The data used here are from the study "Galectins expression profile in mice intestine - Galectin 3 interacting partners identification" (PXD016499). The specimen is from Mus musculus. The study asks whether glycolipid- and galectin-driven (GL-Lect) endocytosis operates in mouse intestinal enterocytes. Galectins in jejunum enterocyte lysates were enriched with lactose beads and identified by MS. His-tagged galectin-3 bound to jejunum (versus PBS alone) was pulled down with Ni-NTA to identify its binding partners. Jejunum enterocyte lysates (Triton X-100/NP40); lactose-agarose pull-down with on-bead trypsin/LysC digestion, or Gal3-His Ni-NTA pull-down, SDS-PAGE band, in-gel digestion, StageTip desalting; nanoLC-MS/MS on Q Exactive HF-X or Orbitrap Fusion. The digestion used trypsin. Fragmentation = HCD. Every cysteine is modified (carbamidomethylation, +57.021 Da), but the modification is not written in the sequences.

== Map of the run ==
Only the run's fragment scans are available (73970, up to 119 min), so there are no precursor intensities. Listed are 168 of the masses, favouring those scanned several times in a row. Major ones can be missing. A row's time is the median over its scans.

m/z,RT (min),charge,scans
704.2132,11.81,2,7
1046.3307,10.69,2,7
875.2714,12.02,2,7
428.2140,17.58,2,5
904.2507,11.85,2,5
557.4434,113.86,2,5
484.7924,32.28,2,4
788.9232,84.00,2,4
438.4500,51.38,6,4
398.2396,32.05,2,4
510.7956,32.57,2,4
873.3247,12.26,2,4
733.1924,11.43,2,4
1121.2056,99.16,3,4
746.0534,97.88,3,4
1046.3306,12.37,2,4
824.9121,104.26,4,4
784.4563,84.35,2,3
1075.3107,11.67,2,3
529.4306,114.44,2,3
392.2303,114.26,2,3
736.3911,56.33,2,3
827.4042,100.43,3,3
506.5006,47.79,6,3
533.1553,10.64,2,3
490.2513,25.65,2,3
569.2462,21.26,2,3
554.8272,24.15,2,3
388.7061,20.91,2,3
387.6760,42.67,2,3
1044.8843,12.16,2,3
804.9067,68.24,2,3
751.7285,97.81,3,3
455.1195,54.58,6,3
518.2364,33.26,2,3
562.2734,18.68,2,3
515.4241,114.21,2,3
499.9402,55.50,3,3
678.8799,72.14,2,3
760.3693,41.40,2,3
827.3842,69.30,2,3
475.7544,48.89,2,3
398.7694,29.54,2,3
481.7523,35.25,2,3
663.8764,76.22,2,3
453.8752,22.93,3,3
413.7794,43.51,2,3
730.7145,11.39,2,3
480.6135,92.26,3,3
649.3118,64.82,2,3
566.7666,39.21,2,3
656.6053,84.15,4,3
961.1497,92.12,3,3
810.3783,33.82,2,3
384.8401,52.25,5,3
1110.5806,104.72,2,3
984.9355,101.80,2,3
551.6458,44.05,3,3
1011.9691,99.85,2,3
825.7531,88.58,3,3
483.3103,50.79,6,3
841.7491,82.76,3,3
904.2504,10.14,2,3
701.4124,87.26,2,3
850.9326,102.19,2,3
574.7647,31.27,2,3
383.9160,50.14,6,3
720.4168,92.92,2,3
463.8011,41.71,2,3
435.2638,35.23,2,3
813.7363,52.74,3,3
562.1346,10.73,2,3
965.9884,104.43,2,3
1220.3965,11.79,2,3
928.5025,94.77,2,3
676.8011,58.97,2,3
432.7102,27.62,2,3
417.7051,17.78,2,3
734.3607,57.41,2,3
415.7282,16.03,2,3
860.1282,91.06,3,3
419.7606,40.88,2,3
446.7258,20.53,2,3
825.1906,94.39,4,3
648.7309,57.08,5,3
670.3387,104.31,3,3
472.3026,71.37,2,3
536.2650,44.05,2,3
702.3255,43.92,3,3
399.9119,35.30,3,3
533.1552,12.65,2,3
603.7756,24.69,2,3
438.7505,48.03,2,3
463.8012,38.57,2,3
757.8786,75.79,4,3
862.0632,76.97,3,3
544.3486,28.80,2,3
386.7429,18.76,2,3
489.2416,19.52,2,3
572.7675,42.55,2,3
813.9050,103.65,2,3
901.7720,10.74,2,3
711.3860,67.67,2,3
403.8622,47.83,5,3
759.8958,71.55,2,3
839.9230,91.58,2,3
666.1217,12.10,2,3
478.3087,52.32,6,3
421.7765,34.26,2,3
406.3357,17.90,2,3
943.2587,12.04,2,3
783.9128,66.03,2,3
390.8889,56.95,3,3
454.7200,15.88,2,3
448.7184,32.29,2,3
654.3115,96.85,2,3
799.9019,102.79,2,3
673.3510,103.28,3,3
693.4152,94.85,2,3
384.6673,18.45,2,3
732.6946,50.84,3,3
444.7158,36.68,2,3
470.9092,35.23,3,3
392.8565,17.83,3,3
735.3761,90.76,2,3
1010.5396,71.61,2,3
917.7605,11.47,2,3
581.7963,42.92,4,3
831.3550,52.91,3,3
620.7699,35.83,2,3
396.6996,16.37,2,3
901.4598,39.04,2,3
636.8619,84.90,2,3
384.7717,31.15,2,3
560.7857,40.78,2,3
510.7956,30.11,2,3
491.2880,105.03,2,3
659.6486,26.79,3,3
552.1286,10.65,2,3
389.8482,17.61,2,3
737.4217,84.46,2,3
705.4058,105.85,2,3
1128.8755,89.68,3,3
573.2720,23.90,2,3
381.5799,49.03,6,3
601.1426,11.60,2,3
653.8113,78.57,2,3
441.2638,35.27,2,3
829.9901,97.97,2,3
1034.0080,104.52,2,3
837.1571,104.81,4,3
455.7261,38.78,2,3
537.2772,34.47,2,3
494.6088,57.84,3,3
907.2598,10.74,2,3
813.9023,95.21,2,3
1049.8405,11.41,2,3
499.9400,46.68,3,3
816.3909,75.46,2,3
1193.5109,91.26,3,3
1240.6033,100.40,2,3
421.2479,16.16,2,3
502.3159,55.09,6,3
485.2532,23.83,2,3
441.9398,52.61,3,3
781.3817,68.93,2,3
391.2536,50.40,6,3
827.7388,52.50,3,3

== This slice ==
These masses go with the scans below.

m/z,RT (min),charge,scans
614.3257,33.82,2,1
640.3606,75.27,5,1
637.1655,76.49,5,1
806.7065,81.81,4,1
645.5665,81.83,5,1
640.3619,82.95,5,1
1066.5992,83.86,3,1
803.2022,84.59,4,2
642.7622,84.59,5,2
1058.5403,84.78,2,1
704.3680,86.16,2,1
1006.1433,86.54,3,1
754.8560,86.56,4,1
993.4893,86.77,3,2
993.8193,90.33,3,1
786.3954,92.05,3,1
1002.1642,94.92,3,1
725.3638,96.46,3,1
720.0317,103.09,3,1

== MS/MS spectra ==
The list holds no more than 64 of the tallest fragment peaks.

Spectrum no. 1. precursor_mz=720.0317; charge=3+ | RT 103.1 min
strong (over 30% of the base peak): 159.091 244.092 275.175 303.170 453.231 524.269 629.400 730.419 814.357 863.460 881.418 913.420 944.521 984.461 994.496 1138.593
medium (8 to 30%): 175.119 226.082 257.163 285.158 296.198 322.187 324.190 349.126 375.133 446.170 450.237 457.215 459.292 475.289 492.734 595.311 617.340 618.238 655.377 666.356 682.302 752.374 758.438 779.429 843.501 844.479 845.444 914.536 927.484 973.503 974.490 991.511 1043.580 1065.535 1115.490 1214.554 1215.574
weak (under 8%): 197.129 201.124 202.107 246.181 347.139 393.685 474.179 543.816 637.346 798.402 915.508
Ranking:
  (+26)-YM(ox)HSGPVVAMVWEGLNVVK (0.35)
  (+26)-YMH(ox)SGPVVAMVWEGLNVVK (0.20)
The peaks do not settle the modification site.
Peaks accounted for (best match): 159.09 = immonium W | 246.18 = y(2)+ | 285.16 = internal-GLN | 296.20 = internal-PVV | 457.22 = b(8)++ | 459.29 = y(4)+ | 474.18 = b(3)+ | 492.73 = b(9)++ | 618.24 = b(5)+ | 629.40 = y(6)+ | 758.44 = y(7)+ | 814.36 = b(7)+ | 913.42 = b(8)+ | 927.48 = y(8)-NH3+ | 944.52 = y(8)+ | 984.46 = b(9)+ | 1043.58 = y(9)+ | 1115.49 = b(10)+ | 1214.55 = b(11)+

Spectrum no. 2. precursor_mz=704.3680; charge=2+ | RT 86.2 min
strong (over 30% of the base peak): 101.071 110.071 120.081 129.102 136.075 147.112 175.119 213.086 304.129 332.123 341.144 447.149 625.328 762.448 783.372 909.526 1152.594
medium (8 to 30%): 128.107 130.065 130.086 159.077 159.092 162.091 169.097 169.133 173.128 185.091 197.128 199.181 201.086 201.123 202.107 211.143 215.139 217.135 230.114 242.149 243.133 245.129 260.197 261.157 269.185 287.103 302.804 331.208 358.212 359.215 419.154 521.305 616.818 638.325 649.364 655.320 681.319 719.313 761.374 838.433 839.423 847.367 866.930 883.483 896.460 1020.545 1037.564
Ranking:
  GTPDQFLQNFLK (0.99)
Peaks accounted for: 101.07 = immonium Q | 120.08 = immonium F | 129.10 = y(1)-H2O+ | 130.09 = y(1)-NH3+ | 147.11 = y(1)+ | 159.08 = b(2)+ | 260.20 = y(2)+ | 341.14 = internal-PDQ | 521.31 = y(4)+ | 616.82 = y(10)-NH3++ | 625.33 = y(10)++ | 649.36 = y(5)+ | 762.45 = y(6)+ | 909.53 = y(7)+ | 1020.55 = y(8)-NH3+ | 1037.56 = y(8)+ | 1152.59 = y(9)+

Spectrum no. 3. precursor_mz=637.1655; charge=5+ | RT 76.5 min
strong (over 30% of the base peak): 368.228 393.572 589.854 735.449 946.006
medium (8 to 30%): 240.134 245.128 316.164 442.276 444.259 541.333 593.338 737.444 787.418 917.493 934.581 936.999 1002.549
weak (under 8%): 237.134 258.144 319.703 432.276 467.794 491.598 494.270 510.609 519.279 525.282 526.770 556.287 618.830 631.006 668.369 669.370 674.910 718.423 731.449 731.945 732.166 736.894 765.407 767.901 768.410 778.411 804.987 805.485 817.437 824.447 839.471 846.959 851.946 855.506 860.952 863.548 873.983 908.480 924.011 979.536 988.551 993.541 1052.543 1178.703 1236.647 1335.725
Ranking:
  GSLVHVKDTDIAVHTFLGIPFAKPPVGPLR (0.99)
Peaks accounted for: 237.13 = internal-VH | 240.13 = b(3)-H2O+ | 245.13 = internal-PF | 258.14 = b(3)+ | 316.16 = internal-PFA | 319.70 = y(6)++ | 368.23 = y(7)++ | 393.57 = y(11)+++ | 432.28 = y(8)++ | 442.28 = y(4)+ | 444.26 = internal-PFAK | 467.79 = y(9)++ | 491.60 = b(14)+++ | 494.27 = b(5)+ | 525.28 = b(15)+++ | 526.77 = b(10)++ | 541.33 = y(10)++ | 589.85 = y(11)++ | 593.34 = b(6)+ | 618.83 = b(12)++ | 631.01 = b(18)+++ | 668.37 = b(13)++ | 674.91 = y(13)++ | 718.42 = y(7)-NH3+ | 731.45 = y(14)++ | 731.95 = y(14)++ isotope | 735.45 = y(7)+ | 736.89 = b(14)++ | 778.41 = b(15)-H2O++ | 787.42 = b(15)++ | 804.99 = y(15)++ | 805.49 = y(15)++ isotope | 851.95 = b(16)-H2O++ | 855.51 = y(16)++ | 860.95 = b(16)++ | 863.55 = y(8)+ | 917.49 = b(17)++ | 934.58 = y(9)+ | 937.00 = b(18)-H2O++ | 946.01 = b(18)++ | 993.54 = b(19)-H2O++ | 1002.55 = b(19)++ | 1052.54 = b(10)+ | 1178.70 = y(11)+ | 1236.65 = b(12)+ | 1335.73 = b(13)+

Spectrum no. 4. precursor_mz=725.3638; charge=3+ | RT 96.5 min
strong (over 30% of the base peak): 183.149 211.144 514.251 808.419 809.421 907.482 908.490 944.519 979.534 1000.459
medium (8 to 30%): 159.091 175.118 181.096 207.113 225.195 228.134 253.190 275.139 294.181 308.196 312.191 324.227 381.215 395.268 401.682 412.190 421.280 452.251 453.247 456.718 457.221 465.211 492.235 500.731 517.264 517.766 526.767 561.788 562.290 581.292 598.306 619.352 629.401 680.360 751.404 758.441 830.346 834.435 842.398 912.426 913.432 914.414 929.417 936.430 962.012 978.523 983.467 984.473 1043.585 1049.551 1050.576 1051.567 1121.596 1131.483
Ranking: unknown

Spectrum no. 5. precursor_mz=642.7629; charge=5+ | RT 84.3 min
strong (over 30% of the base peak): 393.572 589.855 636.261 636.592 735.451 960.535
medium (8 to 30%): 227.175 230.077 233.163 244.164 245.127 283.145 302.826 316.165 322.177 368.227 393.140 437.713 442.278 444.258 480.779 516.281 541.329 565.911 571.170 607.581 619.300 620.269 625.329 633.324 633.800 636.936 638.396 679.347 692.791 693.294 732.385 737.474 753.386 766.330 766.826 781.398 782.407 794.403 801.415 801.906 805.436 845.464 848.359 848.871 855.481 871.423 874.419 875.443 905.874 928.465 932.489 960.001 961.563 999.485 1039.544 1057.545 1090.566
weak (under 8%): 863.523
Ranking:
  GS(fo)LVHVKDTDIAVHTFLGIPFAKPPVGPLR (0.20)
  GSLVHVKDTDIAVHT(fo)FLGIPFAKPPVGPLR (0.05)
  GSLVHVKDT(fo)DIAVHTFLGIPFAKPPVGPLR (0.05)
The peaks do not settle the modification site.
Peaks accounted for (best match): 316.17 = internal-PFA | 368.23 = y(7)++ | 393.57 = y(11)+++ | 442.28 = y(4)+ | 444.26 = internal-PFAK | 541.33 = y(10)++ | 589.86 = y(11)++ | 638.40 = y(6)+ | 735.45 = y(7)+ | 801.42 = b(15)++ | 960.00 = b(18)++

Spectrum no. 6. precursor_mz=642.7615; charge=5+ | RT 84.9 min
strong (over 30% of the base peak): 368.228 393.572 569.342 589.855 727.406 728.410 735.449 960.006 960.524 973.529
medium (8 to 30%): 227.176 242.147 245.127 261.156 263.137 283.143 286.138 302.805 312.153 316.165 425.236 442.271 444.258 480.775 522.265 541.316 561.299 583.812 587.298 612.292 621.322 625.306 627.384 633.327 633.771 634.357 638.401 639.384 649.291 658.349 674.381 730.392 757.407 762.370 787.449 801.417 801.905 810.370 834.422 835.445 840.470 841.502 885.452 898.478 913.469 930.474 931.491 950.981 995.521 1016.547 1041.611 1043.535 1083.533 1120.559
Ranking:
  GS(fo)LVHVKDTDIAVHTFLGIPFAKPPVGPLR (0.35)
Peaks accounted for: 286.14 = b(3)+ | 316.17 = internal-PFA | 368.23 = y(7)++ | 393.57 = y(11)+++ | 442.27 = y(4)+ | 444.26 = internal-PFAK | 522.27 = b(5)+ | 541.32 = internal-PFAKP | 589.86 = y(11)++ | 621.32 = b(17)+++ | 638.40 = y(6)+ | 735.45 = y(7)+ | 801.42 = b(15)++ | 931.49 = b(17)++ | 960.01 = b(18)++ | 1016.55 = b(19)++

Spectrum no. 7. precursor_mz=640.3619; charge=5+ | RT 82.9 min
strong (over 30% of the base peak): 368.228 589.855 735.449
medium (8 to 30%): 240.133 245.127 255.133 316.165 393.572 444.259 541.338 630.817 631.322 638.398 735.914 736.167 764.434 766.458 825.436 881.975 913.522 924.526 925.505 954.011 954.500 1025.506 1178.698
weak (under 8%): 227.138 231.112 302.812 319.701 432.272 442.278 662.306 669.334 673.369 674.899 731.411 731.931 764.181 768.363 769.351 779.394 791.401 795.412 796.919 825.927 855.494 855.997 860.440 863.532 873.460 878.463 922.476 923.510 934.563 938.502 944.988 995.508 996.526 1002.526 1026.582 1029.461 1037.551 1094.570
Ranking:
  GSLVHVKDTDIAVH(ox)TFLGIPFAKPPVGPLR (0.20)
  GSLVH(ox)VKDTDIAVHTFLGIPFAKPPVGPLR (0.20)
The peaks do not settle the modification site.
Peaks accounted for (best match): 240.13 = b(3)-H2O+ | 245.13 = internal-PF | 316.17 = internal-PFA | 319.70 = y(6)++ | 368.23 = y(7)++ | 393.57 = y(11)+++ | 432.27 = y(8)++ | 442.28 = y(4)+ | 444.26 = internal-PFAK | 541.34 = y(5)+ | 589.86 = y(11)++ | 638.40 = y(6)+ | 674.90 = y(13)++ | 735.45 = y(7)+ | 795.41 = b(15)++ | 855.49 = y(16)++ | 856.00 = y(16)++ isotope | 860.44 = b(16)-NH3++ | 863.53 = y(8)+ | 923.51 = y(17)-NH3++ | 925.51 = b(17)++ | 934.56 = y(9)+ | 938.50 = b(27)+++ | 944.99 = b(18)-H2O++ | 954.01 = b(18)++ | 1178.70 = y(11)+

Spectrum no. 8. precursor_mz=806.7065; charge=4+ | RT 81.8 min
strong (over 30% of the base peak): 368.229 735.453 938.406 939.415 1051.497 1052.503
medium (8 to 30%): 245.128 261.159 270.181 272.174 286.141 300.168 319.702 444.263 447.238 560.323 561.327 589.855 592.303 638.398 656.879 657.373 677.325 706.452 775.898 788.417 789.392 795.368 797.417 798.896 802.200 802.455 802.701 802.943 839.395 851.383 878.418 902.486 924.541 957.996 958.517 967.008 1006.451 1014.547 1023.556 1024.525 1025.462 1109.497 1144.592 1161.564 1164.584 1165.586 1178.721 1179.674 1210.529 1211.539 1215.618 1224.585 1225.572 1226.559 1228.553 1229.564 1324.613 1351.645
Ranking: not identified

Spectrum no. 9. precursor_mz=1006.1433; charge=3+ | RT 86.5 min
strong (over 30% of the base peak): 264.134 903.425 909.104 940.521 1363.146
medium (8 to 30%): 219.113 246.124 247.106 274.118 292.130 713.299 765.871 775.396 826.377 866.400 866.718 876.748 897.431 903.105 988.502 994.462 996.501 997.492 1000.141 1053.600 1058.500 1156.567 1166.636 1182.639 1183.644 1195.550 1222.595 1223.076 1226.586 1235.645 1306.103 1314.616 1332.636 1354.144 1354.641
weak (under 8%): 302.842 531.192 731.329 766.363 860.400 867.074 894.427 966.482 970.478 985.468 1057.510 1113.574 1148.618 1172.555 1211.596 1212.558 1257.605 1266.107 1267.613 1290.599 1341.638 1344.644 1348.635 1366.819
Ranking: unassigned

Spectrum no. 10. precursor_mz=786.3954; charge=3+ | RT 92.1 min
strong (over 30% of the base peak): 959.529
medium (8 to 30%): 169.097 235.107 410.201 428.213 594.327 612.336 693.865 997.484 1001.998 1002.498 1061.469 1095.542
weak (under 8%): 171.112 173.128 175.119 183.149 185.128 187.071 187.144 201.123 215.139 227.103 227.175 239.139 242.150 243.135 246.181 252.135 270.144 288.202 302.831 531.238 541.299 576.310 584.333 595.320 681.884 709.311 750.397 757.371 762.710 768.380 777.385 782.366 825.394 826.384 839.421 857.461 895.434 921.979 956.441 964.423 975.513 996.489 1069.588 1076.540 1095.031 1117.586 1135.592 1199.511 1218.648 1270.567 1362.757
Ranking:
  APWCETIIS(fo)AFNVLDRPSPR (0.25)
  APWCETIISAFNVLDRPS(fo)PR (0.10)
The peaks do not settle the modification site.
Peaks accounted for (best match): 169.10 = b(2)+ | 175.12 = y(1)+ | 595.32 = y(5)-NH3+ | 693.87 = y(12)++ | 750.40 = y(13)++ | 762.71 = y(19)+++ | 857.46 = y(15)++ | 921.98 = y(16)++ | 1002.00 = y(17)++ | 1002.50 = y(17)++ isotope | 1095.03 = y(18)++ | 1095.54 = y(18)++ isotope

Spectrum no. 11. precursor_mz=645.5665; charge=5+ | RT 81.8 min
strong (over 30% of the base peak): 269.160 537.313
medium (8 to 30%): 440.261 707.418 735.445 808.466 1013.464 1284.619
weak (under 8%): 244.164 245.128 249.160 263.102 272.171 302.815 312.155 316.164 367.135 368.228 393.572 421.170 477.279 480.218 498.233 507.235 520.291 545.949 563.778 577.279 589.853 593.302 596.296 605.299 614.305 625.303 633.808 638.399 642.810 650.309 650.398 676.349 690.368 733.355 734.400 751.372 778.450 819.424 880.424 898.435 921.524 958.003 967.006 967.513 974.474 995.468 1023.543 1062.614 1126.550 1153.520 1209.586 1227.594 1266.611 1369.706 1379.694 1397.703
Ranking: none found

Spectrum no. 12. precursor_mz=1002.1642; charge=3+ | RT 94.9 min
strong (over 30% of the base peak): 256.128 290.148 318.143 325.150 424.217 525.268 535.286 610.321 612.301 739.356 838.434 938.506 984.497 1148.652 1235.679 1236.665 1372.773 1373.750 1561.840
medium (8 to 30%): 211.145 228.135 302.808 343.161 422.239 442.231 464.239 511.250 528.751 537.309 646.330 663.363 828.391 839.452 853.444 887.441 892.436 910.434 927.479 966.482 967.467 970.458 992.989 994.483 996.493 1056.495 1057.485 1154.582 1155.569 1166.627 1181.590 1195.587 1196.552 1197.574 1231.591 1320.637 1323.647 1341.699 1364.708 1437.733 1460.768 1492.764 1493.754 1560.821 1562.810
Ranking:
  (+26)-QYPPSTQVEVQNDGAESPIFQQLFQK (0.35)
Peaks accounted for: 290.15 = a(2)+ | 318.14 = b(2)+ | 422.24 = y(3)+ | 511.25 = internal-PPSTQ | 610.32 = internal-PPSTQV | 828.39 = b(7)+ | 910.43 = b(8)-NH3+ | 938.51 = y(7)+ | 966.48 = y(17)-NH3++ | 996.49 = p-NH3+++ | 1056.50 = b(9)+ | 1148.65 = y(9)+ | 1155.57 = b(10)+ | 1235.68 = y(10)+ | 1364.71 = y(11)+ | 1492.76 = y(13)+

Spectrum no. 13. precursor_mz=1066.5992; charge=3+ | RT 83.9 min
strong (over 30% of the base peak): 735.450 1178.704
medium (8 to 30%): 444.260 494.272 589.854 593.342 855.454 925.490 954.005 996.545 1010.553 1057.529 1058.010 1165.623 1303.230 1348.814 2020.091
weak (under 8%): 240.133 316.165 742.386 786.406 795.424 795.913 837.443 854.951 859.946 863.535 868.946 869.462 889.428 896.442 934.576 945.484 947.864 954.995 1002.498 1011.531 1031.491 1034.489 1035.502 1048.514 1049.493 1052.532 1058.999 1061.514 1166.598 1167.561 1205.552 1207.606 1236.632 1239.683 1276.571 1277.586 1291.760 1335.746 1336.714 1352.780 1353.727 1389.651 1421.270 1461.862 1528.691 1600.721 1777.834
Ranking:
  GSLVHVKDTDIAVH(ox)TFLGIPFAKPPVGPLR (0.40)
Peaks accounted for: 240.13 = b(3)-H2O+ | 316.17 = internal-PFA | 444.26 = internal-PFAK | 494.27 = b(5)+ | 589.85 = y(11)++ | 593.34 = b(6)+ | 735.45 = y(7)+ | 786.41 = b(15)-H2O++ | 795.42 = b(15)++ | 859.95 = b(16)-H2O++ | 863.54 = y(8)+ | 868.95 = b(16)++ | 925.49 = b(17)++ | 934.58 = y(9)+ | 945.48 = b(18)-NH3++ | 954.01 = b(18)++ | 1010.55 = b(19)++ | 1035.50 = b(10)-NH3+ | 1052.53 = b(10)+ | 1165.62 = b(11)+ | 1178.70 = y(11)+ | 1303.23 = y(24)++ | 1335.75 = b(13)+ | 1348.81 = y(13)+ | 1352.78 = y(25)++ | 1421.27 = y(26)++ | 2020.09 = b(19)+

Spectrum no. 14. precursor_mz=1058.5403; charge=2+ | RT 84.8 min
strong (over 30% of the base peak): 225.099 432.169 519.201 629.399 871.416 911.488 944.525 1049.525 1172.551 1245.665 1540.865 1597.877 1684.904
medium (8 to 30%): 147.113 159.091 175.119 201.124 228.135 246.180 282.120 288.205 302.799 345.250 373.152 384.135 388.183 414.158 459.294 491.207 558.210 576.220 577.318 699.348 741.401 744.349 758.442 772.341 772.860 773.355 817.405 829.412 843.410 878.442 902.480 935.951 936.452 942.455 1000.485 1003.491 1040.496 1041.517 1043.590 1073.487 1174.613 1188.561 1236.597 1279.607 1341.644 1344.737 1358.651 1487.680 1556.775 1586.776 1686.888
Ranking:
  YMHSGPVVAMVWEGLNVVK (0.99)
Peaks accounted for: 147.11 = y(1)+ | 159.09 = immonium W | 225.10 = internal-HS | 228.14 = internal-LN | 246.18 = y(2)+ | 282.12 = internal-HSG | 345.25 = y(3)+ | 373.15 = internal-WEG | 414.16 = b(3)-H2O+ | 432.17 = b(3)+ | 459.29 = y(4)+ | 491.21 = a(4)+ | 519.20 = b(4)+ | 558.21 = b(5)-H2O+ | 576.22 = b(5)+ | 629.40 = y(6)+ | 741.40 = y(7)-NH3+ | 744.35 = b(13)++ | 758.44 = y(7)+ | 772.34 = b(7)+ | 772.86 = b(14)++ | 773.36 = b(14)++ isotope | 829.41 = b(15)++ | 871.42 = b(8)+ | 902.48 = y(17)-H2O++ | 911.49 = y(17)++ | 935.95 = b(17)++ | 936.45 = b(17)++ isotope | 942.46 = b(9)+ | 944.53 = y(8)+ | 1043.59 = y(9)+ | 1049.53 = p-H2O++ | 1073.49 = b(10)+ | 1172.55 = b(11)+ | 1174.61 = y(10)+ | 1245.67 = y(11)+ | 1344.74 = y(12)+ | 1358.65 = b(12)+ | 1487.68 = b(13)+ | 1540.87 = y(14)+ | 1597.88 = y(15)+ | 1684.90 = y(16)+

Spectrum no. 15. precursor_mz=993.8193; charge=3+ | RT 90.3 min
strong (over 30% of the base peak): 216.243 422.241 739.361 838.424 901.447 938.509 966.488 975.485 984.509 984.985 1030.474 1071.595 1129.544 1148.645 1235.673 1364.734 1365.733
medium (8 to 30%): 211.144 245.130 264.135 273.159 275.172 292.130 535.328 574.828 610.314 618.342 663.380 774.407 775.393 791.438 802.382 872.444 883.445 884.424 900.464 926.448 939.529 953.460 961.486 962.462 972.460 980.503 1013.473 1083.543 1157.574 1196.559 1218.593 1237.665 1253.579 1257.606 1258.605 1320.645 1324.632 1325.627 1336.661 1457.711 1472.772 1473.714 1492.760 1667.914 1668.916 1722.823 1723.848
Ranking:
  QYPPSTQVEVQN(deam)DGAESPIFQQLFQK (0.90)
Peaks accounted for: 211.14 = internal-PI | 264.14 = a(2)+ | 275.17 = y(2)+ | 292.13 = b(2)+ | 422.24 = y(3)+ | 535.33 = y(4)+ | 574.83 = y(9)++ | 618.34 = y(10)++ | 663.38 = y(5)+ | 774.41 = y(6)-NH3+ | 791.44 = y(6)+ | 802.38 = b(7)+ | 883.45 = b(8)-H2O+ | 884.42 = b(8)-NH3+ | 901.45 = b(8)+ | 938.51 = y(7)+ | 966.49 = y(17)-H2O++ | 975.49 = y(17)++ | 1013.47 = b(9)-NH3+ | 1030.47 = b(9)+ | 1129.54 = b(10)+ | 1148.65 = y(9)+ | 1235.67 = y(10)+ | 1257.61 = b(11)+ | 1258.61 = b(11)+ isotope | 1364.73 = y(11)+ | 1365.73 = y(11)+ isotope | 1492.76 = y(13)+ | 1722.82 = y(15)+

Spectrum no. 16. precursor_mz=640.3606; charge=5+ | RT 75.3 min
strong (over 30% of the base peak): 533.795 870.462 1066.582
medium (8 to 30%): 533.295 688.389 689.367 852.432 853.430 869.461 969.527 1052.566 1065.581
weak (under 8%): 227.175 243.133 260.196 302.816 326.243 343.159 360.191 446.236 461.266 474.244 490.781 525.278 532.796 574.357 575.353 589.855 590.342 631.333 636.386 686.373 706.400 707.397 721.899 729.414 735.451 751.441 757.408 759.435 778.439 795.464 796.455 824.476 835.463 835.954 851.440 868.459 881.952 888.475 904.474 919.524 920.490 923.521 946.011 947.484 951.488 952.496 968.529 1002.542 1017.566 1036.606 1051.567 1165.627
Ranking: no reliable match

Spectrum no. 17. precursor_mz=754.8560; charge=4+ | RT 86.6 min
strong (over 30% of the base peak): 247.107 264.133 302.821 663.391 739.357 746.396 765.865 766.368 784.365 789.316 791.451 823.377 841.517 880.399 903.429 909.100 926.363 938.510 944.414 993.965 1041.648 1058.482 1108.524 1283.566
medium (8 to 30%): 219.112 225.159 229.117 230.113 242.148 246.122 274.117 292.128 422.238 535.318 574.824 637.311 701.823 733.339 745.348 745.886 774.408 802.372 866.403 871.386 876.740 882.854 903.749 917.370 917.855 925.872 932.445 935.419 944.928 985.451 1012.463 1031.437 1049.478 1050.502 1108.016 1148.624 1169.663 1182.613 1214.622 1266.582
Compared with scan 15, the neutral mass is about 36.96 Da heavier. Shared peaks include that scan's b(2)+, b(7)+, y(3)+, y(4)+, y(7)+ and y(9)++. Moved by the same mass, divided by the ion's charge: scan 15's y(17)++ to 993.97.
Ranking:
  QYPPSTQVEVQNDGAESPIFQQLFQK and a calcium ion in place of two protons (+37.947 Da), position not fixed by the fragments (0.90)
Peaks accounted for: 229.12 = internal-VE | 230.11 = internal-TQ | 242.15 = internal-QL | 264.13 = a(2)+ | 274.12 = b(2)-H2O+ | 292.13 = b(2)+ | 422.24 = y(3)+ | 535.32 = y(4)+ | 574.82 = y(9)++ | 765.87 = y(13)++ | 766.37 = y(13)++ isotope | 774.41 = y(6)-NH3+ | 784.37 = b(7)-H2O+ | 802.37 = b(7)+ | 823.38 = y(14)++ | 871.39 = y(15)-H2O++ | 880.40 = y(15)++ | 935.42 = y(16)-H2O++ | 938.51 = y(7)+ | 985.45 = y(17)-NH3++ | 993.97 = y(17)++ | 1012.46 = b(9)-H2O+ | 1049.48 = y(18)-H2O++ | 1058.48 = y(18)++ | 1108.02 = y(19)++ | 1108.52 = y(19)++ isotope

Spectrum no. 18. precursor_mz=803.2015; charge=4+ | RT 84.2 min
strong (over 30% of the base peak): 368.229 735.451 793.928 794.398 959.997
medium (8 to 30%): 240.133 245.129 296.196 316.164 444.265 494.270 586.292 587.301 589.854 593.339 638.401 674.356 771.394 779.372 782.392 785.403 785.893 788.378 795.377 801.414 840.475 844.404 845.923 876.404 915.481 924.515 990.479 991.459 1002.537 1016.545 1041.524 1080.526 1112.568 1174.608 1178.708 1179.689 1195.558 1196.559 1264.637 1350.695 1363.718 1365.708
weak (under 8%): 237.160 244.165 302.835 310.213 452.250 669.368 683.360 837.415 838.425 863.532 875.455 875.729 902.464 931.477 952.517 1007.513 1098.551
Ranking:
  GSLVHVKDT(fo)DIAVHTFLGIPFAKPPVGPLR (0.20)
  GSLVHVK(fo)DTDIAVHTFLGIPFAKPPVGPLR (0.15)
The peaks do not settle the modification site.
Peaks accounted for (best match): 240.13 = b(3)-H2O+ | 316.16 = internal-PFA | 368.23 = y(7)++ | 494.27 = b(5)+ | 589.85 = y(11)++ | 593.34 = b(6)+ | 638.40 = y(6)+ | 735.45 = y(7)+ | 801.41 = b(15)++ | 863.53 = y(8)+ | 960.00 = b(18)++ | 1016.55 = b(19)++ | 1080.53 = b(10)+ | 1178.71 = y(11)+ | 1264.64 = b(12)+ | 1363.72 = b(13)+

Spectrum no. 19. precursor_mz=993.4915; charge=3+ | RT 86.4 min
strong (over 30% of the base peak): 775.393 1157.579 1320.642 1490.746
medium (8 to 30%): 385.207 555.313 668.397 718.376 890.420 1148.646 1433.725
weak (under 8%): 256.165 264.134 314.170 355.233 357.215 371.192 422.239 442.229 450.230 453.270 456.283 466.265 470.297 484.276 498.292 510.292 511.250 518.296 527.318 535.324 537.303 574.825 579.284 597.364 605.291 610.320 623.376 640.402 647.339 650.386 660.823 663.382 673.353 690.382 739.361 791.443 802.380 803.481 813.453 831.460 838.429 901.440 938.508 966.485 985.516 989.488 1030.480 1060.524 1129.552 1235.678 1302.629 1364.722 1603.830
Relative to scan 15, the neutral mass is about 0.98 Da lighter. The peaks in common include that scan's y(4)+, y(5)+, y(6)+, y(7)+, y(9)+, y(9)++, y(10)+ and y(11)+.
Ranking:
  QYPPSTQVEVQNDGAESPIFQQLFQK (0.90)
Peaks accounted for: 264.13 = a(2)+ | 422.24 = y(3)+ | 518.30 = y(4)-NH3+ | 535.32 = y(4)+ | 574.83 = y(9)++ | 663.38 = y(5)+ | 718.38 = y(12)++ | 791.44 = y(6)+ | 802.38 = b(7)+ | 901.44 = b(8)+ | 938.51 = y(7)+ | 966.49 = y(17)-NH3++ | 1030.48 = b(9)+ | 1129.55 = b(10)+ | 1148.65 = y(9)+ | 1235.68 = y(10)+ | 1364.72 = y(11)+

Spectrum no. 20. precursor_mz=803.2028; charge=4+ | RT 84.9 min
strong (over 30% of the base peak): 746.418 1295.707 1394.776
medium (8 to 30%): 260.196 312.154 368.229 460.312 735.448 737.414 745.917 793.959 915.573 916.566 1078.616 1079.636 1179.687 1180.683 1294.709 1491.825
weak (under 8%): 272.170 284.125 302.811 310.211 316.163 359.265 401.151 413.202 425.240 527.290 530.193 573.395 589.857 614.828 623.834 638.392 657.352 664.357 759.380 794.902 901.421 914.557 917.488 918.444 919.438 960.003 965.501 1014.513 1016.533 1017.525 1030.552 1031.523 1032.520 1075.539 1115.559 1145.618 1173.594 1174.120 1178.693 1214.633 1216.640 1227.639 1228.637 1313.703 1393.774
Ranking: no reliable match

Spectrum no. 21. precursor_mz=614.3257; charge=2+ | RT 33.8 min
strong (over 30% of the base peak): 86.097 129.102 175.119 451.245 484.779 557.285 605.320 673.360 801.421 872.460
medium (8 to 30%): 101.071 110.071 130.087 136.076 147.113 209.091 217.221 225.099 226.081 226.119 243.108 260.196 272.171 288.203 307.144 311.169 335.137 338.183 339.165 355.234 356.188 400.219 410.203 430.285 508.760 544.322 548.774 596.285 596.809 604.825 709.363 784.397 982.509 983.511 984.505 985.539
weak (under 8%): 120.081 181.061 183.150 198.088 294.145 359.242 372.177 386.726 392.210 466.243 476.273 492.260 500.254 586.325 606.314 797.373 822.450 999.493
Ranking:
  QNLAQENAALR (0.99)
Peaks accounted for: 86.10 = immonium L/I | 101.07 = a(1)+ | 175.12 = y(1)+ | 225.10 = b(2)-H2O+ | 226.08 = b(2)-NH3+ | 243.11 = b(2)+ | 288.20 = y(2)+ | 338.18 = b(3)-H2O+ | 339.17 = b(3)-NH3+ | 356.19 = b(3)+ | 359.24 = y(3)+ | 392.21 = y(7)-H2O++ | 410.20 = b(4)-NH3+ | 430.29 = y(4)+ | 544.32 = y(5)+ | 605.32 = p-H2O++ | 673.36 = y(6)+ | 784.40 = y(7)-NH3+ | 801.42 = y(7)+ | 872.46 = y(8)+ | 985.54 = y(9)+

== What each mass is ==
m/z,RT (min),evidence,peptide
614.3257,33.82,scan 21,QNLAQENAALR
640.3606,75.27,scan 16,no label
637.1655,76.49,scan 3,GSLVHVKDTDIAVHTFLGIPFAKPPVGPLR
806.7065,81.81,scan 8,no label
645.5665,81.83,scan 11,no label
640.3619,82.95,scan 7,GSLVHVKDTDIAVH(ox)TFLGIPFAKPPVGPLR (only a guess)
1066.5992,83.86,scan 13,GSLVHVKDTDIAVH(ox)TFLGIPFAKPPVGPLR (only a guess)
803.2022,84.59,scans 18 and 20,GSLVHVKDT(fo)DIAVHTFLGIPFAKPPVGPLR (only a guess)
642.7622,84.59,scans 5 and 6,GS(fo)LVHVKDTDIAVHTFLGIPFAKPPVGPLR (only a guess)
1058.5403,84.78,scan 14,YMHSGPVVAMVWEGLNVVK
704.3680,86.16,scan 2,GTPDQFLQNFLK
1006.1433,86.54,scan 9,no label
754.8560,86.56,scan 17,"QYPPSTQVEVQNDGAESPIFQQLFQK and a calcium ion in place of two protons (+37.947 Da), position not fixed by the fragments"
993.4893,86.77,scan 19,QYPPSTQVEVQNDGAESPIFQQLFQK
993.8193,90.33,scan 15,QYPPSTQVEVQN(deam)DGAESPIFQQLFQK
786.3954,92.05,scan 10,APWCETIIS(fo)AFNVLDRPSPR (only a guess)
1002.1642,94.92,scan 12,(+26)-QYPPSTQVEVQNDGAESPIFQQLFQK (only a guess)
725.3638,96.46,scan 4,no label
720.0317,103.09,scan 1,(+26)-YM(ox)HSGPVVAMVWEGLNVVK (only a guess)